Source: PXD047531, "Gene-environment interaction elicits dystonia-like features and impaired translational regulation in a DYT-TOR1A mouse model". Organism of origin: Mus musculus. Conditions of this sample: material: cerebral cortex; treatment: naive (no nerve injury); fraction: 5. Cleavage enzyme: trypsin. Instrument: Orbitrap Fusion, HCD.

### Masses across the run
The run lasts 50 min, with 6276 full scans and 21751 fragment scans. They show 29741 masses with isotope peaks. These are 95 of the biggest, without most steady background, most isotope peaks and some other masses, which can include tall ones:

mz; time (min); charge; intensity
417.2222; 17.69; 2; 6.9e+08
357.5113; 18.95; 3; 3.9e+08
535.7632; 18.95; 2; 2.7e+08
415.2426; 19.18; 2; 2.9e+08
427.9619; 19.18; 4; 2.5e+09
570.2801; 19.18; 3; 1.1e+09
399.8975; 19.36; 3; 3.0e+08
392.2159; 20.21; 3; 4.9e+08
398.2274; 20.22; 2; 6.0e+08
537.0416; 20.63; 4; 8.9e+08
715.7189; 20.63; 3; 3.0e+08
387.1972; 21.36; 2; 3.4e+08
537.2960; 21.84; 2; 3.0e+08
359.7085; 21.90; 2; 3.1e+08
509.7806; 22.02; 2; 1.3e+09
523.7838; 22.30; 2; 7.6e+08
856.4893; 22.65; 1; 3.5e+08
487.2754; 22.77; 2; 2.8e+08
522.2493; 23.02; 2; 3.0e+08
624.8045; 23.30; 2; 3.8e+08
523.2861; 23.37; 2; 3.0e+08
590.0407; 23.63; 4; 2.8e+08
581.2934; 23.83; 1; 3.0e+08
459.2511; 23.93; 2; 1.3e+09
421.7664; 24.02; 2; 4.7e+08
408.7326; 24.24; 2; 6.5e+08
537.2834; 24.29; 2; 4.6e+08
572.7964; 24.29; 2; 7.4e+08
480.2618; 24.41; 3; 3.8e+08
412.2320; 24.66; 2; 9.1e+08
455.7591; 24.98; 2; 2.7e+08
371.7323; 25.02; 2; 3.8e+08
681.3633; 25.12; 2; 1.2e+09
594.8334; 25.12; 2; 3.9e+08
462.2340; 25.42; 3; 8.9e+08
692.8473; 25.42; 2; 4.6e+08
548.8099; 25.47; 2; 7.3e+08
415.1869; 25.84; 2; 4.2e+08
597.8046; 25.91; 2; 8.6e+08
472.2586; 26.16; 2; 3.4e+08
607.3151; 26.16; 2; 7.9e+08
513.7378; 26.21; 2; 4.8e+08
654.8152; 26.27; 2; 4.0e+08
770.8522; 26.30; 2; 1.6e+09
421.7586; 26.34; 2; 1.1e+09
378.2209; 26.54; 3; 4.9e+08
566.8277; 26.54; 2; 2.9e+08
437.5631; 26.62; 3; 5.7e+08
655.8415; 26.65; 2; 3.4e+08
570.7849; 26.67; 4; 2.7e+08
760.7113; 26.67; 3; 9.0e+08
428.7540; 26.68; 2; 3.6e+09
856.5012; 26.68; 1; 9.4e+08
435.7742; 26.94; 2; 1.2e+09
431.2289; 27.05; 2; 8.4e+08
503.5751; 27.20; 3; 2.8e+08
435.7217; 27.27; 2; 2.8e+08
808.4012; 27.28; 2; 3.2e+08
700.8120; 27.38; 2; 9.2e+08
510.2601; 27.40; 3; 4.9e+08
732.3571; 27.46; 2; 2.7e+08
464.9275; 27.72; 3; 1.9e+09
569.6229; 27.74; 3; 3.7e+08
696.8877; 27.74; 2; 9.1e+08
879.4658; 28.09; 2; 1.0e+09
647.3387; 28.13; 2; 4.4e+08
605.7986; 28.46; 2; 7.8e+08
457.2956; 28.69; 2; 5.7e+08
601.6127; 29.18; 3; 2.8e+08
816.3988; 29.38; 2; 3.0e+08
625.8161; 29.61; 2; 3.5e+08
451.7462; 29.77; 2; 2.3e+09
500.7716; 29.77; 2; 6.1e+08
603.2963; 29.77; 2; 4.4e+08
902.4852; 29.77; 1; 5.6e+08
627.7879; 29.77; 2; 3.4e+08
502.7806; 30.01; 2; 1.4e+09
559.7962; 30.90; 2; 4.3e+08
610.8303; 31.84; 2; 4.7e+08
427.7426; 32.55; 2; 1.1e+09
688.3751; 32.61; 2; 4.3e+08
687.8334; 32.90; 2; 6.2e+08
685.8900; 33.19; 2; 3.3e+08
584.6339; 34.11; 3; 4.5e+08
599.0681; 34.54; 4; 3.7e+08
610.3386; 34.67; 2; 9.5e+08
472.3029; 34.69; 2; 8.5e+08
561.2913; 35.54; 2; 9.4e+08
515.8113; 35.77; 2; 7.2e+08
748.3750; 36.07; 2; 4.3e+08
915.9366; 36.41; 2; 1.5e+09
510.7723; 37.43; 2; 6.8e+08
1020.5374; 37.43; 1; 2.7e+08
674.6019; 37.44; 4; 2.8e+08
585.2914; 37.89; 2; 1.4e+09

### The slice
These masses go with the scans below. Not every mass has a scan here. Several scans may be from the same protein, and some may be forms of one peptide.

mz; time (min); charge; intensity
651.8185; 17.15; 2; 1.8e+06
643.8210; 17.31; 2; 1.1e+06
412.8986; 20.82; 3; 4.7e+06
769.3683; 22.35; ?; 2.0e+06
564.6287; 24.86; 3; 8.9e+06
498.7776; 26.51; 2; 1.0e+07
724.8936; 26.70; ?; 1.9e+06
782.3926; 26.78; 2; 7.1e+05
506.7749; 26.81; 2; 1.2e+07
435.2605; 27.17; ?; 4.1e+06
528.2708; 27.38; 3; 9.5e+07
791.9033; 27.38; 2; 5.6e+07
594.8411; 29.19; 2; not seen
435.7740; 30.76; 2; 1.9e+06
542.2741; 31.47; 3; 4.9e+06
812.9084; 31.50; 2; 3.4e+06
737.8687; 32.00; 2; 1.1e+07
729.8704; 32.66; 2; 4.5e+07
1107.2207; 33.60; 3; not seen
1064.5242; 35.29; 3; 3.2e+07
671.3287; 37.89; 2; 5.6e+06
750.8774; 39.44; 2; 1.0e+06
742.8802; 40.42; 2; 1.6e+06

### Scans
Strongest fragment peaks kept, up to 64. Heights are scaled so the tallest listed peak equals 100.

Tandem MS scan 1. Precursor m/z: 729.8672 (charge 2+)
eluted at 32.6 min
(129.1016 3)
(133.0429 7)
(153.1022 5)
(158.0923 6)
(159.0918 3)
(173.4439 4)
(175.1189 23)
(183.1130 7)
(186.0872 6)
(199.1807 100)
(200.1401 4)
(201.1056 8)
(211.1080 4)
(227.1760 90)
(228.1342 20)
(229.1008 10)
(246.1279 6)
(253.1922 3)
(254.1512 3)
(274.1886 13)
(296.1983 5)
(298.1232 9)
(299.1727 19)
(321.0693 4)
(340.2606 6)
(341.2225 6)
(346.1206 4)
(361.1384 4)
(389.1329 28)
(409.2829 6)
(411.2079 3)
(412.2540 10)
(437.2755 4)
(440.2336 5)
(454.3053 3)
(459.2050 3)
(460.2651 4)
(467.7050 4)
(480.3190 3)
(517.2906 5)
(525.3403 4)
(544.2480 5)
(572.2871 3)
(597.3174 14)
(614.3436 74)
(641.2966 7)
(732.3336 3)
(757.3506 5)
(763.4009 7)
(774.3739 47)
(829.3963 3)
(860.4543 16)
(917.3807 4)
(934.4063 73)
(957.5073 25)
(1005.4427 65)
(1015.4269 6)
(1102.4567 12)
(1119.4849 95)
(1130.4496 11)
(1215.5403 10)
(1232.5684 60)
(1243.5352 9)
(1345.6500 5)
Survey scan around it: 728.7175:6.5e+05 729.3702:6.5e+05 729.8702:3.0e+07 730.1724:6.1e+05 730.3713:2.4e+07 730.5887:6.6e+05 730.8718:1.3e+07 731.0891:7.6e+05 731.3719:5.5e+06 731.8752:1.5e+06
Fragment ions: [(175.12, "y1"), (274.19, "y2"), (460.27, "y3"), (517.29, "y4"), (614.34, "y5"), (774.37, "y6"), (934.41, "y7"), (467.71, "y7 2+"), (1005.44, "y8"), (1119.48, "y9"), (1232.57, "y10"), (1345.65, "y11"), (227.18, "b2"), (340.26, "b3"), (454.31, "b4"), (525.34, "b5"), (158.09, "y1-NH3"), (597.32, "y5-NH3"), (757.35, "y6-NH3"), (917.38, "y7-NH3"), (1102.46, "y9-NH3"), (1215.54, "y10-NH3"), (437.28, "b4-NH3"), (199.18, "a2"), (186.09, "NA internal"), (200.14, "LN-CO internal"), (228.13, "LN internal"), (299.17, "LNA internal"), (321.07, "C(cam)C(cam) internal"), (346.12, "NAC(cam) internal"), (412.25, "LLNA internal"), (440.23, "PGWV internal"), (459.21, "LNAC(cam) internal"), (133.04, "imm C(cam)"), (159.09, "imm W")]
Assignment: ILLNAC(cam)C(cam)PGWVR 0.90
Protein: Carbonyl reductase [NADPH] 1 (Cbr1, P48758)

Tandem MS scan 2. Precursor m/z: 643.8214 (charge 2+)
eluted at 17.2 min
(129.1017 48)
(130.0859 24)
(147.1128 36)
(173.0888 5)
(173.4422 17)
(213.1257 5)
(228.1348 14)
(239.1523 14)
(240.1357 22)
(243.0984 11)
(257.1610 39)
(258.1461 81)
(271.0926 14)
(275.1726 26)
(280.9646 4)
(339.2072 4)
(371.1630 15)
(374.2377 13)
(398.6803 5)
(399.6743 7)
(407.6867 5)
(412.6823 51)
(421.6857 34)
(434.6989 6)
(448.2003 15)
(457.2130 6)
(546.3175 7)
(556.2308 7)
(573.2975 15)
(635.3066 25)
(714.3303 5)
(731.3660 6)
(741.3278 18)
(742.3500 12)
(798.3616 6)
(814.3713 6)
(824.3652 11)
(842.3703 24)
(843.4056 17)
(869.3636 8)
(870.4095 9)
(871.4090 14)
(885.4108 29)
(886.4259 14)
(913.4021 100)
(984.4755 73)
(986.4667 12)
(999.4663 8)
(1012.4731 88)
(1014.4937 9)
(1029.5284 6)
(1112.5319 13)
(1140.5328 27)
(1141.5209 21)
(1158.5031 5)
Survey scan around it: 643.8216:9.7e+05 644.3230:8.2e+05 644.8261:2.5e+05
Fragment ions: [(147.11, "y1"), (275.17, "y2"), (374.24, "y3"), (546.32, "y5"), (573.30, "y10 2+"), (271.09, "b2"), (556.23, "b4"), (741.33, "b6"), (371.16, "b6 2+"), (842.37, "b7"), (421.69, "b7 2+"), (913.40, "b8"), (457.21, "b8 2+"), (1012.47, "b9"), (1140.53, "b10"), (129.10, "y1-H2O"), (130.09, "y1-NH3"), (257.16, "y2-H2O"), (258.15, "y2-NH3"), (824.37, "b7-H2O"), (412.68, "b7-H2O 2+"), (448.20, "b8-H2O 2+"), (243.10, "a2"), (814.37, "a7"), (885.41, "a8"), (984.48, "a9"), (1112.53, "a10"), (635.31, "precursor-NH3 2+"), (228.13, "VQ internal")]
Assignment: (+26)-DEERGQTAVQK 0.85
Protein: Carbonyl reductase [NADPH] 1 (Cbr1, P48758)

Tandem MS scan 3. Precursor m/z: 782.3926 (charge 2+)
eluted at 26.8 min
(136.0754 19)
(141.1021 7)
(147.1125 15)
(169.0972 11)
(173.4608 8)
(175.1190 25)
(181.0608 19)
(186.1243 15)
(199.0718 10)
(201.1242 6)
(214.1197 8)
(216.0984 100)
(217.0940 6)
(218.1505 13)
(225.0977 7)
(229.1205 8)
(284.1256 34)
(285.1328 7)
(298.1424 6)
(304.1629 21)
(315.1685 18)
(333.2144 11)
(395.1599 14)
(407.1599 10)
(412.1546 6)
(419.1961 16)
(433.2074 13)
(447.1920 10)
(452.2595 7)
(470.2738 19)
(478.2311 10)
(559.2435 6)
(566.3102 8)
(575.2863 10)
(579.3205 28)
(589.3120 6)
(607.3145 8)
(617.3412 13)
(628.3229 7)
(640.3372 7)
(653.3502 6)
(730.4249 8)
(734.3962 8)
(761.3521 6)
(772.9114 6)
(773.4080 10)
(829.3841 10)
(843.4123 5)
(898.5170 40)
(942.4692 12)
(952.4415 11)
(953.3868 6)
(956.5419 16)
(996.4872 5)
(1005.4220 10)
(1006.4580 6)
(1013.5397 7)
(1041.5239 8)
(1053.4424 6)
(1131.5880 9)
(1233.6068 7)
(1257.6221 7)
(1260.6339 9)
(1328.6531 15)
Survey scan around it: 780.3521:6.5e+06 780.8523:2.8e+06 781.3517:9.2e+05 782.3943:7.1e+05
Fragment ions: [(175.12, "y1"), (304.16, "y2"), (433.21, "y3"), (579.32, "y10 2+"), (407.16, "b4"), (1131.59, "b11"), (1260.63, "b12"), (829.38, "y7-NH3"), (942.47, "y8-NH3"), (628.32, "y11-NH3 2+")]
Assignment: FSGDVVLAARDEER 0.90
Protein: Carbonyl reductase [NADPH] 1 (Cbr1, P48758)

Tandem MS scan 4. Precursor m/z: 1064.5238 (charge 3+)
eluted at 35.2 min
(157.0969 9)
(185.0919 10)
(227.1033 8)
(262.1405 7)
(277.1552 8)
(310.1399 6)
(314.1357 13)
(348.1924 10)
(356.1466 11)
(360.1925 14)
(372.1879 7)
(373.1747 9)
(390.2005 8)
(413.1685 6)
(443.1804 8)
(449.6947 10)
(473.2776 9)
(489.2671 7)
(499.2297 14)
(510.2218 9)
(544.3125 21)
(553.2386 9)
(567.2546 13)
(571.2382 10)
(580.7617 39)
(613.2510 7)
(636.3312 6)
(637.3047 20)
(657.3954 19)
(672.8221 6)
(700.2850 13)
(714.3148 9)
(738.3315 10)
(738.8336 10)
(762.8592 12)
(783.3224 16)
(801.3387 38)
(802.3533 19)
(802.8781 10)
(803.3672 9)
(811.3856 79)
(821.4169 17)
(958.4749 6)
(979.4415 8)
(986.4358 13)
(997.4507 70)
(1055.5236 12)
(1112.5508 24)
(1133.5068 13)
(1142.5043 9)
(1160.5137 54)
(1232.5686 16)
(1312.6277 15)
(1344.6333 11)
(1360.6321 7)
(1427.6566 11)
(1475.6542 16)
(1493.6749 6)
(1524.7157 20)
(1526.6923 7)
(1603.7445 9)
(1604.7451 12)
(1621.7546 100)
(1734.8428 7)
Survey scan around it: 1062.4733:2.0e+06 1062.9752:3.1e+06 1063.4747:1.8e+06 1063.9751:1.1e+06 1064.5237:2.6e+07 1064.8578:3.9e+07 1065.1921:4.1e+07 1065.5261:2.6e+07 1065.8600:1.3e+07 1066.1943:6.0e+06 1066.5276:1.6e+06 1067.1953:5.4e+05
Fragment ions: [(262.14, "y2"), (390.20, "y3"), (489.27, "y4"), (636.33, "y5"), (821.42, "y7"), (958.47, "y8"), (1055.52, "y9"), (1112.55, "y10"), (1312.63, "y12"), (1427.66, "y13"), (1524.72, "y14"), (762.86, "y14 2+"), (1621.75, "y15"), (811.39, "y15 2+"), (1734.84, "y16"), (185.09, "b2"), (314.14, "b3"), (443.18, "b4"), (571.24, "b6"), (700.29, "b7"), (997.45, "b10"), (1160.51, "b11"), (1344.63, "b13"), (372.19, "y3-H2O"), (373.17, "y3-NH3"), (1603.74, "y15-H2O"), (1604.75, "y15-NH3"), (802.88, "y15-NH3 2+"), (783.32, "b8-H2O"), (979.44, "b10-H2O"), (1142.50, "b11-H2O"), (157.10, "a2"), (227.10, "PE internal"), (277.16, "YL internal"), (310.14, "PPD internal"), (348.19, "YLA internal"), (356.15, "PEE internal"), (360.19, "PVY internal"), (413.17, "PEEG internal"), (473.28, "PVYL internal"), (510.22, "PPDAE internal"), (544.31, "PVYLA internal"), (613.25, "PEEGAE internal"), (657.40, "PVYLAL internal")]
Assignment: SPEEGAETPVYLALLPPDAEGPHGQFVQDK 0.60; or PSEEGAETPVYLALLPPDAEGPHGQFVQDK 0.40
The peaks leave doubt about the order of one residue pair.
Protein: Carbonyl reductase [NADPH] 1 (Cbr1, P48758), if the peptide is right

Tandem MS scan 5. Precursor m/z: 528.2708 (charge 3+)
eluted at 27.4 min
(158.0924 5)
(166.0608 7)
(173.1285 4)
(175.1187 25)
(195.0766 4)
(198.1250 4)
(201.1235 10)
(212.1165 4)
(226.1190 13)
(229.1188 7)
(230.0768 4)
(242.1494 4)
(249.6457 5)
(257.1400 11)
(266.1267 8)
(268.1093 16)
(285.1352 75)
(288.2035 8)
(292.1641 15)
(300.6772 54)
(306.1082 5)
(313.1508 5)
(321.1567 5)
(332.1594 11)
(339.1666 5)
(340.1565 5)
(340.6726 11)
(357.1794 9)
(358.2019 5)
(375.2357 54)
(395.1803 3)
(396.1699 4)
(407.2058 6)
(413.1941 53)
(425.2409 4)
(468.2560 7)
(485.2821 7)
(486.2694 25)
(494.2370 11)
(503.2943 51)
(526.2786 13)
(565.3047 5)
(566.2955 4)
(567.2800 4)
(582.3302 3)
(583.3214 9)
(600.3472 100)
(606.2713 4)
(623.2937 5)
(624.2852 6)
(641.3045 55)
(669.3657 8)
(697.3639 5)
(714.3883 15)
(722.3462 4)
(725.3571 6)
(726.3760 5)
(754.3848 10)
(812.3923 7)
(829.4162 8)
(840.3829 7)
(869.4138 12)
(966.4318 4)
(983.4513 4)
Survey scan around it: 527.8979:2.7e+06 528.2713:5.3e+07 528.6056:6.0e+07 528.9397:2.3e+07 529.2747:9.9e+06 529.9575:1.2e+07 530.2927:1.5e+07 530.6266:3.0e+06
Fragment ions: [(175.12, "y1"), (288.20, "y2"), (375.24, "y3"), (503.29, "y4"), (600.35, "y5"), (300.68, "y5 2+"), (714.39, "y6"), (829.42, "y7"), (285.14, "b2"), (413.19, "b3"), (526.28, "b4"), (641.30, "b5"), (321.16, "b5 2+"), (754.38, "b6"), (869.41, "b7"), (983.45, "b8"), (158.09, "y1-NH3"), (485.28, "y4-H2O"), (486.27, "y4-NH3"), (583.32, "y5-NH3"), (292.16, "y5-NH3 2+"), (697.36, "y6-NH3"), (812.39, "y7-NH3"), (395.18, "b3-H2O"), (396.17, "b3-NH3"), (623.29, "b5-H2O"), (966.43, "b8-NH3"), (257.14, "a2"), (173.13, "SI-CO internal"), (198.13, "PQ-CO internal"), (201.12, "SI internal"), (226.12, "PQ internal"), (229.12, "LD internal"), (230.08, "DN internal"), (242.15, "QL internal"), (266.13, "HQ internal"), (313.15, "PQS internal"), (357.18, "QLD internal"), (494.24, "HQLD internal")]
Assignment: FHQLDIDNPQSIR 0.99
Protein: Carbonyl reductase [NADPH] 1 (Cbr1, P48758)

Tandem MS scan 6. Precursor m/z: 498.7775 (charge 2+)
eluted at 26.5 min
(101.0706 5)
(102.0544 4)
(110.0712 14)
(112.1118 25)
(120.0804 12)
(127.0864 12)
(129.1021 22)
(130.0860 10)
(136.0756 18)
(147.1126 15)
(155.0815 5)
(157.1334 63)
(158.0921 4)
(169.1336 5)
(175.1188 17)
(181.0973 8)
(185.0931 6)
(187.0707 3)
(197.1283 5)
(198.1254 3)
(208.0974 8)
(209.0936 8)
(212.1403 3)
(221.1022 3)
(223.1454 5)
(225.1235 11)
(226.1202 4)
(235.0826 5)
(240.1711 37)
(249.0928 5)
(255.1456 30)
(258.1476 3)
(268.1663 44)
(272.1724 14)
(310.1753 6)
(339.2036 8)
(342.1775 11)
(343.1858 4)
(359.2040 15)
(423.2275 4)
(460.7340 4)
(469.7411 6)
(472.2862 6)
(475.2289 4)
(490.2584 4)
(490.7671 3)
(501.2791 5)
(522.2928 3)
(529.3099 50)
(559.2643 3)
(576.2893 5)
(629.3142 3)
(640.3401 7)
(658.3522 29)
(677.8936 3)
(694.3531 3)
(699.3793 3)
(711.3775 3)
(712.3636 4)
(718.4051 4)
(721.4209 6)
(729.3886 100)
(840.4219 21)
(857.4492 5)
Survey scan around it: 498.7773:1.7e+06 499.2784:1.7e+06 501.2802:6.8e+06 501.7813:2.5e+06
Fragment ions: [(175.12, "y1"), (272.17, "y2"), (359.20, "y3"), (472.29, "y4"), (529.31, "y5"), (658.35, "y6"), (729.39, "y7"), (857.45, "y8"), (268.17, "b2"), (339.20, "b3"), (158.09, "y1-NH3"), (255.15, "y2-NH3"), (342.18, "y3-NH3"), (640.34, "y6-H2O"), (711.38, "y7-H2O"), (712.36, "y7-NH3"), (840.42, "y8-NH3"), (112.11, "a1"), (240.17, "a2"), (185.09, "SP internal"), (187.07, "EG internal"), (101.07, "imm Q"), (102.05, "imm E")]
Assignment: (+26)-LQAEGLSPR 0.85
Protein: Carbonyl reductase [NADPH] 1 (Cbr1, P48758) (or a close relative)

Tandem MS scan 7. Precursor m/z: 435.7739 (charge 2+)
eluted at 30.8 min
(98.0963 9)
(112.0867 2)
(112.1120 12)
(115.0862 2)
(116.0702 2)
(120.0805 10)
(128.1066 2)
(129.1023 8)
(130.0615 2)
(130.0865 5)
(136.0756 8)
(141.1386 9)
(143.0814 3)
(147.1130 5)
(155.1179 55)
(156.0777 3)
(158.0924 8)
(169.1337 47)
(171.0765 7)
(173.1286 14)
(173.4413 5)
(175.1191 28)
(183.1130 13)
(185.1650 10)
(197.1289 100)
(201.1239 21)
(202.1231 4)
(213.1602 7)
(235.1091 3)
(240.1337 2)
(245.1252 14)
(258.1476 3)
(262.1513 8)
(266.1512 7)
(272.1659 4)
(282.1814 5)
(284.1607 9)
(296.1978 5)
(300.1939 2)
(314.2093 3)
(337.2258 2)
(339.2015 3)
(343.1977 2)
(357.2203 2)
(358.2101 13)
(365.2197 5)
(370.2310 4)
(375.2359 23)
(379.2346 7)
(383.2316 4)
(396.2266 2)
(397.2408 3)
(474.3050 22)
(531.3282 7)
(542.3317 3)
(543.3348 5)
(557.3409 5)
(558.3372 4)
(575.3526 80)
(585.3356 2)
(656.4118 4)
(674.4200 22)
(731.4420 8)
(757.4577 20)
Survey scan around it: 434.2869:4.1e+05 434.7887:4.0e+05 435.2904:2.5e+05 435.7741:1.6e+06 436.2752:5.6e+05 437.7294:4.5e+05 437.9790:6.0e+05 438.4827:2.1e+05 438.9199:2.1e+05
Fragment ions: [(175.12, "y1"), (262.15, "y2"), (375.24, "y3"), (474.31, "y4"), (575.35, "y5"), (674.42, "y6"), (731.44, "y7"), (197.13, "b2"), (296.20, "b3"), (397.24, "b4"), (158.09, "y1-NH3"), (245.13, "y2-NH3"), (358.21, "y3-NH3"), (557.34, "y5-H2O"), (656.41, "y6-H2O"), (379.23, "b4-H2O"), (112.11, "a1"), (169.13, "a2"), (173.13, "VT-CO internal"), (183.11, "VT-H2O internal"), (185.17, "VL-CO internal"), (201.12, "VT internal"), (213.16, "VL internal"), (240.13, "GVT-H2O internal"), (258.15, "GVT internal"), (282.18, "VTV-H2O internal"), (300.19, "VTV internal"), (314.21, "TVL internal"), (112.09, "imm R-NH3")]
Assignment: (+26)-IGVTVLSR 0.90
Protein: Carbonyl reductase [NADPH] 1 (Cbr1, P48758)

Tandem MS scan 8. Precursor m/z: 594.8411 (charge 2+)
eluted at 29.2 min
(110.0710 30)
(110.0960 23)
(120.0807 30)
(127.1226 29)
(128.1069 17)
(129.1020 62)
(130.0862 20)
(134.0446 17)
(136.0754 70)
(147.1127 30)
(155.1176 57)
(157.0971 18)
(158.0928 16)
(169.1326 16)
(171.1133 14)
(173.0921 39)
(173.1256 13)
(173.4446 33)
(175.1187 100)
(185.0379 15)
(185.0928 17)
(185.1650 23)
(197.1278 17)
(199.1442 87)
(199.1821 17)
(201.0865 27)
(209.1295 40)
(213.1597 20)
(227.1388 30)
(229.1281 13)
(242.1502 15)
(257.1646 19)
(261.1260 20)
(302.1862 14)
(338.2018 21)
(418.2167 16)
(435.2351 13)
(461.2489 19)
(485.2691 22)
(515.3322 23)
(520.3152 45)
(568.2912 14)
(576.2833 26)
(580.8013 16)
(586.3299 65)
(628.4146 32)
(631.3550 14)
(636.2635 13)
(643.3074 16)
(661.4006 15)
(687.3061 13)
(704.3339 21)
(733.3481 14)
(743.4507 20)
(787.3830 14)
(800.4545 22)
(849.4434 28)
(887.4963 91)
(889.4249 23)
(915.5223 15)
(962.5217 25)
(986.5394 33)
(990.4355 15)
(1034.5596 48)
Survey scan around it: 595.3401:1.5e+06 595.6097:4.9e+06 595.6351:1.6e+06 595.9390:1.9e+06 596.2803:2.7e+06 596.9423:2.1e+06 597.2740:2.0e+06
Fragment ions: [(175.12, "y1"), (628.41, "y6"), (743.45, "y7"), (800.45, "y8"), (887.50, "y9"), (1034.56, "y10"), (155.12, "b1"), (302.19, "b2"), (158.09, "y1-NH3"), (229.13, "y2-NH3"), (643.31, "b6-NH3"), (127.12, "a1"), (586.33, "precursor-NH3 2+"), (120.08, "imm F")]
Assignment: (+26)-KFSGDVVLAAR 0.85
Protein: Carbonyl reductase [NADPH] 1 (Cbr1, P48758)

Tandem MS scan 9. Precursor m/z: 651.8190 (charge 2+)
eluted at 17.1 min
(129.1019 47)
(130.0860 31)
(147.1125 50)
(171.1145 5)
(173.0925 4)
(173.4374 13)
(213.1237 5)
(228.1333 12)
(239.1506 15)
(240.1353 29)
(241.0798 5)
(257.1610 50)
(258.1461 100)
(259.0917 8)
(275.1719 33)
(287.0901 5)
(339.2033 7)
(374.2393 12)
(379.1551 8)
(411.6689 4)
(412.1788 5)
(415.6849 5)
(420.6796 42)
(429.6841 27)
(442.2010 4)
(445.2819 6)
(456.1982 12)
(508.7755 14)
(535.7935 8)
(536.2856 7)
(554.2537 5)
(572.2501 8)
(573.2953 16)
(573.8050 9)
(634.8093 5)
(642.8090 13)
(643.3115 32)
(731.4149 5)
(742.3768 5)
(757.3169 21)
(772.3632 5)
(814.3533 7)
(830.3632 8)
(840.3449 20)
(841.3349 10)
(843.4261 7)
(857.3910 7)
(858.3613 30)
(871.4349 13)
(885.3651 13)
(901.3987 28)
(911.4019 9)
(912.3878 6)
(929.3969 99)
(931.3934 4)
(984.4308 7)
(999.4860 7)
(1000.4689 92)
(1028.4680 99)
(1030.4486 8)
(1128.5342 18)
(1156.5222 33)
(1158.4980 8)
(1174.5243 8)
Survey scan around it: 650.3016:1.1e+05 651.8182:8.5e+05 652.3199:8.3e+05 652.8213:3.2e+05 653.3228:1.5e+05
Compared with scan 2, the neutral mass is about 16.00 Da heavier. Recurring here: that scan's y1, y2, y3 and y10 2+. Moved by the same mass, divided by the ion's charge: that scan's b2 to 287.09, b6 to 757.32, b6 2+ to 379.16, b7 to 858.36, b7 2+ to 429.68.
Fragment ions: [(147.11, "y1"), (275.17, "y2"), (374.24, "y3"), (445.28, "y4"), (731.41, "y7"), (508.78, "y9 2+"), (573.30, "y10 2+"), (287.09, "b2"), (757.32, "b6"), (379.16, "b6 2+"), (858.36, "b7"), (429.68, "b7 2+"), (929.40, "b8"), (1028.47, "b9"), (1156.52, "b10"), (129.10, "y1-H2O"), (130.09, "y1-NH3"), (257.16, "y2-H2O"), (258.15, "y2-NH3"), (840.34, "b7-H2O"), (841.33, "b7-NH3"), (420.68, "b7-H2O 2+"), (911.40, "b8-H2O"), (456.20, "b8-H2O 2+"), (259.09, "a2"), (830.36, "a7"), (901.40, "a8"), (1000.47, "a9"), (1128.53, "a10"), (642.81, "precursor-H2O 2+"), (643.31, "precursor-NH3 2+"), (171.11, "AV internal"), (173.09, "TA internal"), (228.13, "VQ internal")]
Assignment: (ac)-DEERGQTAVQK 0.80
Protein: Carbonyl reductase [NADPH] 1 (Cbr1, P48758), if the peptide is right

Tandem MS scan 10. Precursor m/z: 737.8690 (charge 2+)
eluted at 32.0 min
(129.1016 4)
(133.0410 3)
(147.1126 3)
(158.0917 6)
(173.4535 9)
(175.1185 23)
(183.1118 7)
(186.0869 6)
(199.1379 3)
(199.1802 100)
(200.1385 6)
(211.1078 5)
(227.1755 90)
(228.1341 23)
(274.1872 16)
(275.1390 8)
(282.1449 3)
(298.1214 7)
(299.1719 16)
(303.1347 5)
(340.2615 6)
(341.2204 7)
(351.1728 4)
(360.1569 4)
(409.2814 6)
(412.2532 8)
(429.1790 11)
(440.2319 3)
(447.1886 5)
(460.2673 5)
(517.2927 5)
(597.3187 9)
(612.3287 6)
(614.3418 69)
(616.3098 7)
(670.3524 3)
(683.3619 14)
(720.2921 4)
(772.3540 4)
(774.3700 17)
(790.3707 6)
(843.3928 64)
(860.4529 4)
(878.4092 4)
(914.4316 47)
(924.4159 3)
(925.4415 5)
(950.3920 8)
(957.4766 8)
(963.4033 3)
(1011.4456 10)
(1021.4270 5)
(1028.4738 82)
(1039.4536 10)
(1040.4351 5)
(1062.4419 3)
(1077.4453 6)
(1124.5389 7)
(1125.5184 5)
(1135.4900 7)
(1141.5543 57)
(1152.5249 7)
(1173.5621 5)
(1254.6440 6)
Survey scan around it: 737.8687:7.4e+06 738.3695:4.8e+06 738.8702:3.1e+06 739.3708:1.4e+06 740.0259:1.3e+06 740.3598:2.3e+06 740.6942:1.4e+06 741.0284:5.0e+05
Fragment ions: no assignments
Assignment: no confident match

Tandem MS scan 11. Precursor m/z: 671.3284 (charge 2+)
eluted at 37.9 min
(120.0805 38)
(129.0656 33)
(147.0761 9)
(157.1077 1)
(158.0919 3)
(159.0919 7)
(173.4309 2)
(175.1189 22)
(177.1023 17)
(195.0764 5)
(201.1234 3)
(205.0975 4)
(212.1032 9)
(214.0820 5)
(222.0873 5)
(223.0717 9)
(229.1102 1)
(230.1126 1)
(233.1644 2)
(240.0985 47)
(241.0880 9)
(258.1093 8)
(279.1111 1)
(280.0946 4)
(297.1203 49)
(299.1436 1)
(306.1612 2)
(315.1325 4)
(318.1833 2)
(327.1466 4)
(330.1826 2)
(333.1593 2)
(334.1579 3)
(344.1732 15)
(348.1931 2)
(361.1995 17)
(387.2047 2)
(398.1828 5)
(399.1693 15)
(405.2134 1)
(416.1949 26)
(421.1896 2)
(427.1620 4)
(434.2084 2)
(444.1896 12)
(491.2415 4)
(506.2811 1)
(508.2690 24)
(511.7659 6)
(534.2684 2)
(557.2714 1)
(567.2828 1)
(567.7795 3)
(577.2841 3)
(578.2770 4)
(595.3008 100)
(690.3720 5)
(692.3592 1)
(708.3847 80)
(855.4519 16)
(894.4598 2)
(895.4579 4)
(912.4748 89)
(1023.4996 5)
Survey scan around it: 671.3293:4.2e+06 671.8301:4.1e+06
Fragment ions: no assignments
Assignment: no reliable match

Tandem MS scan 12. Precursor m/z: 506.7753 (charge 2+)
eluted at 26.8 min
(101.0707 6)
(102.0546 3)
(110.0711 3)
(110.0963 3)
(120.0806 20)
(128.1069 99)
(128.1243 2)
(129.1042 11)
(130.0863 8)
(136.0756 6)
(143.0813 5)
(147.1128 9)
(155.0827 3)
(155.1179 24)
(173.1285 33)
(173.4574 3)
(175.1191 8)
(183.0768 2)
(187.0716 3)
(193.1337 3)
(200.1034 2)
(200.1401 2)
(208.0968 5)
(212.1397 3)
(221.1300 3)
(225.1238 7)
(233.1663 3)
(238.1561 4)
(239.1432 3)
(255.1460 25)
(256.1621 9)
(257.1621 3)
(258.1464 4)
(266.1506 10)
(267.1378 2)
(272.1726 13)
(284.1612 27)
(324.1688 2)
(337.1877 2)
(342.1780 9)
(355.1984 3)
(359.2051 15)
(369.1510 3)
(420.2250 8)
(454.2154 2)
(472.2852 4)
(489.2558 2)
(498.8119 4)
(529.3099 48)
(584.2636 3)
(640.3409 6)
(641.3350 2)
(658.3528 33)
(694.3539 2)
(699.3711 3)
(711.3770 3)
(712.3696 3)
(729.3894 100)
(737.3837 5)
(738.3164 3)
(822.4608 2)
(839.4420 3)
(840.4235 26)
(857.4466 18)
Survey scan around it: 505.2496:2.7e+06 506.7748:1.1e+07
Against scan 6, the neutral mass is about 16.00 Da heavier. Shared peaks include scan 6's y1, y2, y3, y4, y5, y6, y7 and y8. Moved by the same mass: that scan's b2 to 284.16, b3 to 355.20.
Fragment ions: [(175.12, "y1"), (272.17, "y2"), (359.21, "y3"), (472.29, "y4"), (529.31, "y5"), (658.35, "y6"), (729.39, "y7"), (857.45, "y8"), (284.16, "b2"), (355.20, "b3"), (255.15, "y2-NH3"), (342.18, "y3-NH3"), (640.34, "y6-H2O"), (711.38, "y7-H2O"), (712.37, "y7-NH3"), (839.44, "y8-H2O"), (840.42, "y8-NH3"), (420.23, "y8-H2O 2+"), (266.15, "b2-H2O"), (267.14, "b2-NH3"), (337.19, "b3-H2O"), (128.11, "a1"), (187.07, "EG internal"), (200.10, "QA internal"), (258.15, "GLS internal"), (101.07, "imm Q"), (102.05, "imm E")]
Assignment: (ac)-LQAEGLSPR 0.80
Protein: Carbonyl reductase [NADPH] 1 (Cbr1, P48758) (or a close relative), if the peptide is right

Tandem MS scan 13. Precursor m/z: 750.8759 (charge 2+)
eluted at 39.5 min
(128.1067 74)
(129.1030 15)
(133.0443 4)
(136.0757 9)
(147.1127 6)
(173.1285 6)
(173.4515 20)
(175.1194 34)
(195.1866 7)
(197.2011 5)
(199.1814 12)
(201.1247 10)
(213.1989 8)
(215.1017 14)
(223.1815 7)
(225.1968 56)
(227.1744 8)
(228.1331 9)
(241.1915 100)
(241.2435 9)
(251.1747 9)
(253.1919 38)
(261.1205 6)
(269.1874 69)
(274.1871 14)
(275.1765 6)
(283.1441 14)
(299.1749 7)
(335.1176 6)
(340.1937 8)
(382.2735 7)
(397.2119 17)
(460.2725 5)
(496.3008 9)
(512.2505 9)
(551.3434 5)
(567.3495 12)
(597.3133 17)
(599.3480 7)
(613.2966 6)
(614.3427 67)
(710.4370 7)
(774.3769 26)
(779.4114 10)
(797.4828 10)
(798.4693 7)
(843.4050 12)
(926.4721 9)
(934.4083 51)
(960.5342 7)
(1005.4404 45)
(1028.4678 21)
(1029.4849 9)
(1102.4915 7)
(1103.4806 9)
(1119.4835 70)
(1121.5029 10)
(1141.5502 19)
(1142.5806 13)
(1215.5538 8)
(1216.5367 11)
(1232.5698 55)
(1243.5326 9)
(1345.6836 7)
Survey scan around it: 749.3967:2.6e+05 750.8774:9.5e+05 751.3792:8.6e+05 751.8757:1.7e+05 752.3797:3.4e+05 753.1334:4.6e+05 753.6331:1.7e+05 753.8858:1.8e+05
Against scan 1, this peptide measures about 42.02 Da heavier. Shared peaks include scan 1's y2, y3, y5, y6, y7, y8, y9 and y10. Shifted by that mass: scan 1's b2 to 269.19, b3 to 382.27, b5 to 567.35.
Fragment ions: [(175.12, "y1"), (274.19, "y2"), (460.27, "y3"), (614.34, "y5"), (774.38, "y6"), (934.41, "y7"), (1005.44, "y8"), (1119.48, "y9"), (1232.57, "y10"), (269.19, "b2"), (382.27, "b3"), (567.35, "b5"), (597.31, "y5-NH3"), (1215.55, "y10-NH3"), (251.17, "b2-H2O"), (128.11, "a1"), (241.19, "a2"), (199.18, "LL-CO internal"), (227.17, "LL internal"), (228.13, "LN internal"), (299.17, "LNA internal"), (133.04, "imm C(cam)")]
Assignment: (ac)-ILLNAC(cam)C(cam)PGWVR 0.75
Protein: Carbonyl reductase [NADPH] 1 (Cbr1, P48758), if the peptide is right

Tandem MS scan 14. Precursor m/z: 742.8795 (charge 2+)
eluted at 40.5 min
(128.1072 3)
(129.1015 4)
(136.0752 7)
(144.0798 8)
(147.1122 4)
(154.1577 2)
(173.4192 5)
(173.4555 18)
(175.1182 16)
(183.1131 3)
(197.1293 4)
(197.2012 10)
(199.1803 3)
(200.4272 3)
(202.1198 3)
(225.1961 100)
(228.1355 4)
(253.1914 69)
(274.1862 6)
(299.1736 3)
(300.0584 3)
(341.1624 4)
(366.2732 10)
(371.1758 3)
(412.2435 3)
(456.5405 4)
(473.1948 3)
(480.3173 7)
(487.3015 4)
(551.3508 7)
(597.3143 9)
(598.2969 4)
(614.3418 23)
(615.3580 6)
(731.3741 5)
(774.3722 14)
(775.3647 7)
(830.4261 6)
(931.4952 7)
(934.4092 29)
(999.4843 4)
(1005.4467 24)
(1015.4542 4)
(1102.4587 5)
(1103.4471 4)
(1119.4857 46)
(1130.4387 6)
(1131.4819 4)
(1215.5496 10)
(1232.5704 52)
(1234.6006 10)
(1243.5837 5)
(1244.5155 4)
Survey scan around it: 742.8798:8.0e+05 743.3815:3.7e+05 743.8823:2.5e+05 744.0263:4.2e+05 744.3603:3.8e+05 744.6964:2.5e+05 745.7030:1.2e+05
Compared with scan 1, the neutral mass is about 26.02 Da heavier. Shared peaks include scan 1's y1, y2, y5, y6, y7, y8, y9 and y10. Moved by the same mass: scan 1's b4 to 480.32.
Fragment ions: [(175.12, "y1"), (274.19, "y2"), (614.34, "y5"), (774.37, "y6"), (934.41, "y7"), (1005.45, "y8"), (1119.49, "y9"), (1232.57, "y10"), (253.19, "b2"), (366.27, "b3"), (480.32, "b4"), (551.35, "b5"), (597.31, "y5-NH3"), (1102.46, "y9-NH3"), (1215.55, "y10-NH3"), (225.20, "a2"), (228.14, "LN internal"), (299.17, "LNA internal"), (341.16, "PGW internal")]
Assignment: (+26)-ILLNAC(cam)C(cam)PGWVR 0.80
Protein: Carbonyl reductase [NADPH] 1 (Cbr1, P48758), if the peptide is right

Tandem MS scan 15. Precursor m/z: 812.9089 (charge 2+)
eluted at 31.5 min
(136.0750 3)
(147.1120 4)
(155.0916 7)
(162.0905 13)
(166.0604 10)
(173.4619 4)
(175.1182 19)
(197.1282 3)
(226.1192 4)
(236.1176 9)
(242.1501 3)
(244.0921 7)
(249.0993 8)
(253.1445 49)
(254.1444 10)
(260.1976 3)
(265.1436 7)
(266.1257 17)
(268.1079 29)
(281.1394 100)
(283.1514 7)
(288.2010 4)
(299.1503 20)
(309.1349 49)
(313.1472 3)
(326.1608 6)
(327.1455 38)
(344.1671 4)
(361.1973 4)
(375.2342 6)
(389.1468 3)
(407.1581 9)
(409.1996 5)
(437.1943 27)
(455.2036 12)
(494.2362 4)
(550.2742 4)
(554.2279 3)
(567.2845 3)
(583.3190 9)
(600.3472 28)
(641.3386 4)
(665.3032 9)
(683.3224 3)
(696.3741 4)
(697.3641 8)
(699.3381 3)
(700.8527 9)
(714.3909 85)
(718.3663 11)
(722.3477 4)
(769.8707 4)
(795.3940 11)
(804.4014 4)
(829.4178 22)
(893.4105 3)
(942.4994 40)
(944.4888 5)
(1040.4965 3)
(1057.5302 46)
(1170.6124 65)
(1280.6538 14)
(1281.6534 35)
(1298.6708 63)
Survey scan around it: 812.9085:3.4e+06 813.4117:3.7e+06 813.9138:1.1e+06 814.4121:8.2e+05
Against scan 5, the neutral mass is about 42.01 Da heavier. The peaks in common include scan 5's y1, y2, y3, y5, y6 and y7. Moved by the same mass: that scan's b2 to 327.15, b3 to 455.20, b5 to 683.32.
Fragment ions: [(175.12, "y1"), (288.20, "y2"), (375.23, "y3"), (600.35, "y5"), (714.39, "y6"), (829.42, "y7"), (942.50, "y8"), (1057.53, "y9"), (1170.61, "y10"), (1298.67, "y11"), (718.37, "y12 2+"), (327.15, "b2"), (455.20, "b3"), (683.32, "b5"), (583.32, "y5-NH3"), (696.37, "y6-H2O"), (697.36, "y6-NH3"), (1040.50, "y9-NH3"), (1280.65, "y11-H2O"), (1281.65, "y11-NH3"), (309.13, "b2-H2O"), (437.19, "b3-H2O"), (550.27, "b4-H2O"), (665.30, "b5-H2O"), (893.41, "b7-H2O"), (162.09, "a1"), (299.15, "a2"), (804.40, "precursor-NH3 2+"), (226.12, "PQ internal"), (242.15, "QL internal"), (266.13, "HQ internal"), (494.24, "HQLD internal")]
Assignment: (ac)-FHQLDIDNPQSIR 0.85
Protein: Carbonyl reductase [NADPH] 1 (Cbr1, P48758)

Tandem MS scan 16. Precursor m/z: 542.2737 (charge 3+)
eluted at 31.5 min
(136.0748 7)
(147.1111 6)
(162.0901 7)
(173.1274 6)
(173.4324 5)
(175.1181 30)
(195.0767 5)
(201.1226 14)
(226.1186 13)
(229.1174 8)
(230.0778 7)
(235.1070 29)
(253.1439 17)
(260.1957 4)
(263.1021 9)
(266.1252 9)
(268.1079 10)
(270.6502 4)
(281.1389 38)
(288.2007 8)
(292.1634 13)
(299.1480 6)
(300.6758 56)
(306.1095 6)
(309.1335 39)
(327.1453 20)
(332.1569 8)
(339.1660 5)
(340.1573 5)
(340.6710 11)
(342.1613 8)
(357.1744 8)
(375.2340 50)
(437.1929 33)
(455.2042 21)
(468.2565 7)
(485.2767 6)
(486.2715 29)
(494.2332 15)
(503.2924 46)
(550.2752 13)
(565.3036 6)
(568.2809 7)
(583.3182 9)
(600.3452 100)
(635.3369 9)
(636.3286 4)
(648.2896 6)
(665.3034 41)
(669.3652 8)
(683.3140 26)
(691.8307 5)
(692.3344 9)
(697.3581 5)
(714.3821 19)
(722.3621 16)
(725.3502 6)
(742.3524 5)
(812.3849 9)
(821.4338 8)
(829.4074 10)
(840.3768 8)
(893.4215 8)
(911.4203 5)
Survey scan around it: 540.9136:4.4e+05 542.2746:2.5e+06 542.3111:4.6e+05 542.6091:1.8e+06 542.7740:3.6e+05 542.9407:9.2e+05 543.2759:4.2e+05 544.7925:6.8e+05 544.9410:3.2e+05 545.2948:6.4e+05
The same neutral mass as scan 15, in a different charge state and at about the same time. Recurring here: that scan's b3, b5, y1, y2, y3, y5, y6 and y7.
Fragment ions: [(175.12, "y1"), (288.20, "y2"), (375.23, "y3"), (503.29, "y4"), (600.35, "y5"), (300.68, "y5 2+"), (714.38, "y6"), (829.41, "y7"), (327.15, "b2"), (455.20, "b3"), (568.28, "b4"), (683.31, "b5"), (342.16, "b5 2+"), (911.42, "b7"), (485.28, "y4-H2O"), (486.27, "y4-NH3"), (583.32, "y5-NH3"), (292.16, "y5-NH3 2+"), (697.36, "y6-NH3"), (812.38, "y7-NH3"), (309.13, "b2-H2O"), (437.19, "b3-H2O"), (550.28, "b4-H2O"), (665.30, "b5-H2O"), (893.42, "b7-H2O"), (162.09, "a1"), (299.15, "a2"), (173.13, "SI-CO internal"), (201.12, "SI internal"), (226.12, "PQ internal"), (229.12, "LD internal"), (230.08, "DN internal"), (266.13, "HQ internal"), (357.17, "QLD internal"), (494.23, "HQLD internal")]
Assignment: (ac)-FHQLDIDNPQSIR 0.85
Protein: Carbonyl reductase [NADPH] 1 (Cbr1, P48758)

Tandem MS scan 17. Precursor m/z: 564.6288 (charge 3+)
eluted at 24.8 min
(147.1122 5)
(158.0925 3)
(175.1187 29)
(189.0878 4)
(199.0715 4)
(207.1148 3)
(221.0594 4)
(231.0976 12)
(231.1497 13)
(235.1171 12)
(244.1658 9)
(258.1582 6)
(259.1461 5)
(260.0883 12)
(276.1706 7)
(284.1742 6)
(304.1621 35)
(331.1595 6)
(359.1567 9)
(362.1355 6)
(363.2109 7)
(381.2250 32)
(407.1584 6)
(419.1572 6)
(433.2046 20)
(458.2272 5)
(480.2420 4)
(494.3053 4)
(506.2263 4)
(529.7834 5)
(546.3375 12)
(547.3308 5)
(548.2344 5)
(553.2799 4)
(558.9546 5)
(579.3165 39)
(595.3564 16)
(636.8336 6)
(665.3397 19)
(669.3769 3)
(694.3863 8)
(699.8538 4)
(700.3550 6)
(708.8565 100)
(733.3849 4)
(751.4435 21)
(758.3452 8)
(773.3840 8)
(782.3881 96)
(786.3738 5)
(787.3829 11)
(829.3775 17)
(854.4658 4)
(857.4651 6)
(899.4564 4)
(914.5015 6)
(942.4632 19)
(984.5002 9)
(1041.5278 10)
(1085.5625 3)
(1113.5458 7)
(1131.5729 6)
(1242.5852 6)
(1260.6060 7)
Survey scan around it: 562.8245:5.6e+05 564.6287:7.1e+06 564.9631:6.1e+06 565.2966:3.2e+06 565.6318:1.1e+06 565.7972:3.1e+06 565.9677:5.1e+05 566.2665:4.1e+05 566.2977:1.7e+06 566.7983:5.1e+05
Compared with scan 3, this peptide measures about 128.09 Da heavier. Recurring here: that scan's y1, y2, y3 and y10 2+.
Fragment ions: [(175.12, "y1"), (304.16, "y2"), (433.20, "y3"), (548.23, "y4"), (480.24, "y8 2+"), (529.78, "y9 2+"), (579.32, "y10 2+"), (636.83, "y11 2+"), (665.34, "y12 2+"), (708.86, "y13 2+"), (782.39, "y14 2+"), (276.17, "b2"), (733.38, "b7"), (158.09, "y1-NH3"), (758.35, "y6-NH3"), (829.38, "y7-NH3"), (942.46, "y8-NH3"), (1041.53, "y9-NH3"), (699.85, "y13-H2O 2+"), (773.38, "y14-H2O 2+"), (258.16, "b2-H2O"), (259.15, "b2-NH3"), (558.95, "precursor-NH3 3+"), (260.09, "SGD internal"), (359.16, "SGDV internal"), (407.16, "FSGD internal"), (700.36, "y13-H2O 2+ iso1")]
Assignment: KFSGDVVLAARDEER 0.99
Protein: Carbonyl reductase [NADPH] 1 (Cbr1, P48758)

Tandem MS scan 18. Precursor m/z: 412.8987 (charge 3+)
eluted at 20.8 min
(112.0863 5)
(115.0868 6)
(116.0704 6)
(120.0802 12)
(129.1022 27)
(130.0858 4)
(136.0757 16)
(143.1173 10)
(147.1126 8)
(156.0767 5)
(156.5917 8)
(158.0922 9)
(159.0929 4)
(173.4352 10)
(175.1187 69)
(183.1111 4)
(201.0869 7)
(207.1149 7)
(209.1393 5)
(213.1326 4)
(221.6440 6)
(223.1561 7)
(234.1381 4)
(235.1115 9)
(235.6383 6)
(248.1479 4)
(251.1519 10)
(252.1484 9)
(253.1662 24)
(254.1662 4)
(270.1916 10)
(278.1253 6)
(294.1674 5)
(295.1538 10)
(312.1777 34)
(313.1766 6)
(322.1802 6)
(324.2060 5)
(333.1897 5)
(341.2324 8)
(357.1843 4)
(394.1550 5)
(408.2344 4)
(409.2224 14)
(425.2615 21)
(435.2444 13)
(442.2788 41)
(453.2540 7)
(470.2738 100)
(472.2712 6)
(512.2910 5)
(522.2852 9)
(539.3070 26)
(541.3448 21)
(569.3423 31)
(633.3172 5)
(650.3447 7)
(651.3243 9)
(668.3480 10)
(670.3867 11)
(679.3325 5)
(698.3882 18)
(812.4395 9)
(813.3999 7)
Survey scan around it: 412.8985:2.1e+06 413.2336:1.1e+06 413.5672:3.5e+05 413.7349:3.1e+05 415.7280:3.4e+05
Fragment ions: [(175.12, "y1"), (312.18, "y2"), (156.59, "y2 2+"), (425.26, "y3"), (213.13, "y3 2+"), (539.31, "y4"), (668.35, "y5"), (270.19, "b2"), (341.23, "b3"), (470.27, "b4"), (235.64, "b4 2+"), (569.34, "b5"), (698.39, "b6"), (812.44, "b7"), (158.09, "y1-NH3"), (294.17, "y2-H2O"), (295.15, "y2-NH3"), (408.23, "y3-NH3"), (522.29, "y4-NH3"), (650.34, "y5-H2O"), (651.32, "y5-NH3"), (253.17, "b2-NH3"), (324.21, "b3-NH3"), (453.25, "b4-NH3"), (442.28, "a4"), (541.34, "a5"), (670.39, "a6"), (201.09, "AE internal"), (223.16, "LH-CO internal"), (251.15, "LH internal"), (112.09, "imm R-NH3")]
Assignment: LRAEVENLHR 0.99
Protein: Myelin-oligodendrocyte glycoprotein (Mog, Q61885)

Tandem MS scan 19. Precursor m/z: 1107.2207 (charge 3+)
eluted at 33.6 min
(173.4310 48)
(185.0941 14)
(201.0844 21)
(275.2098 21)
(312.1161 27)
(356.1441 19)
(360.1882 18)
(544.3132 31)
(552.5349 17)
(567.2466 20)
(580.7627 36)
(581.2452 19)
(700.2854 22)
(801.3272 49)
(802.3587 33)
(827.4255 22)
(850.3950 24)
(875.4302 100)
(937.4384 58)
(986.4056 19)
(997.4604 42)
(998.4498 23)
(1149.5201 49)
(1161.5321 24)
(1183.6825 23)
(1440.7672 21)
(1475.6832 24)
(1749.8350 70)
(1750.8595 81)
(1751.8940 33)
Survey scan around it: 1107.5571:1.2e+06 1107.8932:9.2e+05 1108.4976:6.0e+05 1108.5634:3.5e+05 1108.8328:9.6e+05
Fragment ions: [(275.21, "y2"), (1749.84, "y16"), (875.43, "y16 2+"), (185.09, "b2"), (700.29, "b7"), (801.33, "b8"), (997.46, "b10"), (544.31, "PVYLA internal"), (567.25, "PPDAEG internal")]
Assignment: SPEEGAETPVYLALLPPDAEGPHGQFVQDKK 0.60
Protein: Carbonyl reductase [NADPH] 1 (Cbr1, P48758), if the peptide is right

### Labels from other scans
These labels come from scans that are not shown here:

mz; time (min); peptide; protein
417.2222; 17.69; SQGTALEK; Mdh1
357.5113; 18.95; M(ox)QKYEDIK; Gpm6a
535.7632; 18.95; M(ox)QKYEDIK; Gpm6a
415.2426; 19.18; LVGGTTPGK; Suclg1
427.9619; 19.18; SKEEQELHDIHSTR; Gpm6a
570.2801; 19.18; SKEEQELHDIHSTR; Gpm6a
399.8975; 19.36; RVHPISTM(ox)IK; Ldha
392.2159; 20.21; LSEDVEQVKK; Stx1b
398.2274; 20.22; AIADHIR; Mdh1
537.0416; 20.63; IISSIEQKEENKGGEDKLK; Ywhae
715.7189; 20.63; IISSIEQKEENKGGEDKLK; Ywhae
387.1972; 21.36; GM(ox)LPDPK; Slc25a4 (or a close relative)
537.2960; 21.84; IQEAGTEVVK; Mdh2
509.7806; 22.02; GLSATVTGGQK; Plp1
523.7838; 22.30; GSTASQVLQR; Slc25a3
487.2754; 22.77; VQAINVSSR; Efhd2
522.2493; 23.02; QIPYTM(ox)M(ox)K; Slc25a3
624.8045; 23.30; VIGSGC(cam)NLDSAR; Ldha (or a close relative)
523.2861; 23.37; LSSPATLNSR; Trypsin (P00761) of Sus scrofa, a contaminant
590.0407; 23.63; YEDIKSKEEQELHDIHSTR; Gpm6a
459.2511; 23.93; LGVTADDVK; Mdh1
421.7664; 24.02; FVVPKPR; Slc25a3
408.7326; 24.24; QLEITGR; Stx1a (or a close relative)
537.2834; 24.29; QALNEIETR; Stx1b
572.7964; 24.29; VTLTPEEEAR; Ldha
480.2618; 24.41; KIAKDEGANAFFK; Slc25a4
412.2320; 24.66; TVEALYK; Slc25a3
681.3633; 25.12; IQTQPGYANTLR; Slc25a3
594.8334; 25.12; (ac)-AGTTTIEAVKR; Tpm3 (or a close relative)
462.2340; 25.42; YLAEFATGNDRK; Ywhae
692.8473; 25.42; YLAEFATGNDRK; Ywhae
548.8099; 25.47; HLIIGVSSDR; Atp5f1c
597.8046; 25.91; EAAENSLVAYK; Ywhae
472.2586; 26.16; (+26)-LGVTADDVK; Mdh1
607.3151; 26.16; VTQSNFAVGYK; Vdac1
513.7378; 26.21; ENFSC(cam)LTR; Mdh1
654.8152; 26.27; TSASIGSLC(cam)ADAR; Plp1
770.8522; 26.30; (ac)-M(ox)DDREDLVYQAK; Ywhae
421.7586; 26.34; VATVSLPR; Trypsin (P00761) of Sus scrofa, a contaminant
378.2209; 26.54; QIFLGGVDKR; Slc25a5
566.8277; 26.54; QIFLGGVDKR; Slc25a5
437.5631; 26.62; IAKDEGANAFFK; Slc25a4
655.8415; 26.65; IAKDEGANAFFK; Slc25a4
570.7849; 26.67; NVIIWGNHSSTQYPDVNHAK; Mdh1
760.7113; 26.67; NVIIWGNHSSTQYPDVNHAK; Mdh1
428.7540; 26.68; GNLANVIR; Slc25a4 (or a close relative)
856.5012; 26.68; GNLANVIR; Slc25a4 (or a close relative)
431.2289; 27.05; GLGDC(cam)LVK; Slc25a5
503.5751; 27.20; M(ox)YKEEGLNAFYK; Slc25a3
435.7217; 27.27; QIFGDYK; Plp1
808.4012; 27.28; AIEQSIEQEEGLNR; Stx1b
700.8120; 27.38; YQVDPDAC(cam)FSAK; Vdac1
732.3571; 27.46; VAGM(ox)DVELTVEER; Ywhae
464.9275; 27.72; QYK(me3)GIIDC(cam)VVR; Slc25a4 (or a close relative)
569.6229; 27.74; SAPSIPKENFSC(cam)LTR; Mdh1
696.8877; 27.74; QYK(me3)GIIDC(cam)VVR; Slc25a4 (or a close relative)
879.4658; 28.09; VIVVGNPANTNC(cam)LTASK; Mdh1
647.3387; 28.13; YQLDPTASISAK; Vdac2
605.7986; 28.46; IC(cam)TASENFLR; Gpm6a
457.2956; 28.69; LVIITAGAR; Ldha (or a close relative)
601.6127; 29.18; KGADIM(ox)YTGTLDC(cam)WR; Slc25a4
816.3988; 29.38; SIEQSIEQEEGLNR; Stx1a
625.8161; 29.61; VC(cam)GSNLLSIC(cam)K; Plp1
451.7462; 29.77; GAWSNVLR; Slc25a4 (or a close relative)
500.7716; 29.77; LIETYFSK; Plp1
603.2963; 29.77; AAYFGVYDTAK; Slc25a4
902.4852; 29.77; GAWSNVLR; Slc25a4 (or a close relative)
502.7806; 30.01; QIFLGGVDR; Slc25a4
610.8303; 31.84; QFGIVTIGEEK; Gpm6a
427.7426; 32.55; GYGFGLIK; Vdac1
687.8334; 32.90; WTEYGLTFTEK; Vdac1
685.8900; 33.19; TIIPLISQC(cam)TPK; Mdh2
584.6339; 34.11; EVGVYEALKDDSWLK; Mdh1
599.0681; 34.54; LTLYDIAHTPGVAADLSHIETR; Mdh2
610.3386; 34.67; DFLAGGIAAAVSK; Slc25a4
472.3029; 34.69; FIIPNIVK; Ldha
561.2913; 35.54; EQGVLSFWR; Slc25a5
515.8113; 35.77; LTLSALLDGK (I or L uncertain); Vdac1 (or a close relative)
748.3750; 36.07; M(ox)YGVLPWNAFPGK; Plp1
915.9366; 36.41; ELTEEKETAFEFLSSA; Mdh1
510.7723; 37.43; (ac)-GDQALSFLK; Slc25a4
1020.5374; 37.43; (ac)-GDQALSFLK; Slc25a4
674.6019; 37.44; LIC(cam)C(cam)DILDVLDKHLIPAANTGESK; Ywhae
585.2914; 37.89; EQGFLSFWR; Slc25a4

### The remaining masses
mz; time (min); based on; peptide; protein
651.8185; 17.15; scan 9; (ac)-DEERGQTAVQK (uncertain); Cbr1, if the peptide is right
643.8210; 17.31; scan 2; (+26)-DEERGQTAVQK; Cbr1
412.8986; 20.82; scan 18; LRAEVENLHR; Mog
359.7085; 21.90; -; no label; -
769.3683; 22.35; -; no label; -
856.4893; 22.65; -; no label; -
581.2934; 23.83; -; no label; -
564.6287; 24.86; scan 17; KFSGDVVLAARDEER; Cbr1
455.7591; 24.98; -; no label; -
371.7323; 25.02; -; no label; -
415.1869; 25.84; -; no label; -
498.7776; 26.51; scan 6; (+26)-LQAEGLSPR; Cbr1 (or a close relative)
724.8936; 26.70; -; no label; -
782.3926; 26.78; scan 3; FSGDVVLAARDEER; Cbr1
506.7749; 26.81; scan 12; (ac)-LQAEGLSPR (uncertain); Cbr1 (or a close relative), if the peptide is right
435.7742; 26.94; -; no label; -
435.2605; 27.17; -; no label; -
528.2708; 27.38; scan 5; FHQLDIDNPQSIR; Cbr1
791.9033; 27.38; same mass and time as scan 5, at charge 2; FHQLDIDNPQSIR; Cbr1
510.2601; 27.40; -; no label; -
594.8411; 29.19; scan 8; (+26)-KFSGDVVLAAR; Cbr1
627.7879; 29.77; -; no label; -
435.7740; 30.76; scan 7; (+26)-IGVTVLSR; Cbr1
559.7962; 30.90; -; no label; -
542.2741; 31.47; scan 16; (ac)-FHQLDIDNPQSIR; Cbr1
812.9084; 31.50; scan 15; (ac)-FHQLDIDNPQSIR; Cbr1
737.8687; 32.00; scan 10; no label; -
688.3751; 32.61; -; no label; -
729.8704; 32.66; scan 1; ILLNAC(cam)C(cam)PGWVR; Cbr1
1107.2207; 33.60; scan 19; SPEEGAETPVYLALLPPDAEGPHGQFVQDKK (uncertain); Cbr1, if the peptide is right
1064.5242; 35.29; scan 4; SPEEGAETPVYLALLPPDAEGPHGQFVQDK (uncertain); Cbr1, if the peptide is right
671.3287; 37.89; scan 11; no label; -
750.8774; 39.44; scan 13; (ac)-ILLNAC(cam)C(cam)PGWVR (uncertain); Cbr1, if the peptide is right
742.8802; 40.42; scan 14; (+26)-ILLNAC(cam)C(cam)PGWVR (uncertain); Cbr1, if the peptide is right

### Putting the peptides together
- Scans 1, 2, 3, 5, 6, 7, 8, 15, 16 and 17: 8 peptides of Carbonyl reductase [NADPH] 1 (Cbr1, P48758). These scans cover residues 28-71, 199-206 and 221-232 of its 277 residues. 1 of the peptides could also come from a close relative. Scans 4, 9, 12, 13, 14 and 19 may belong here too.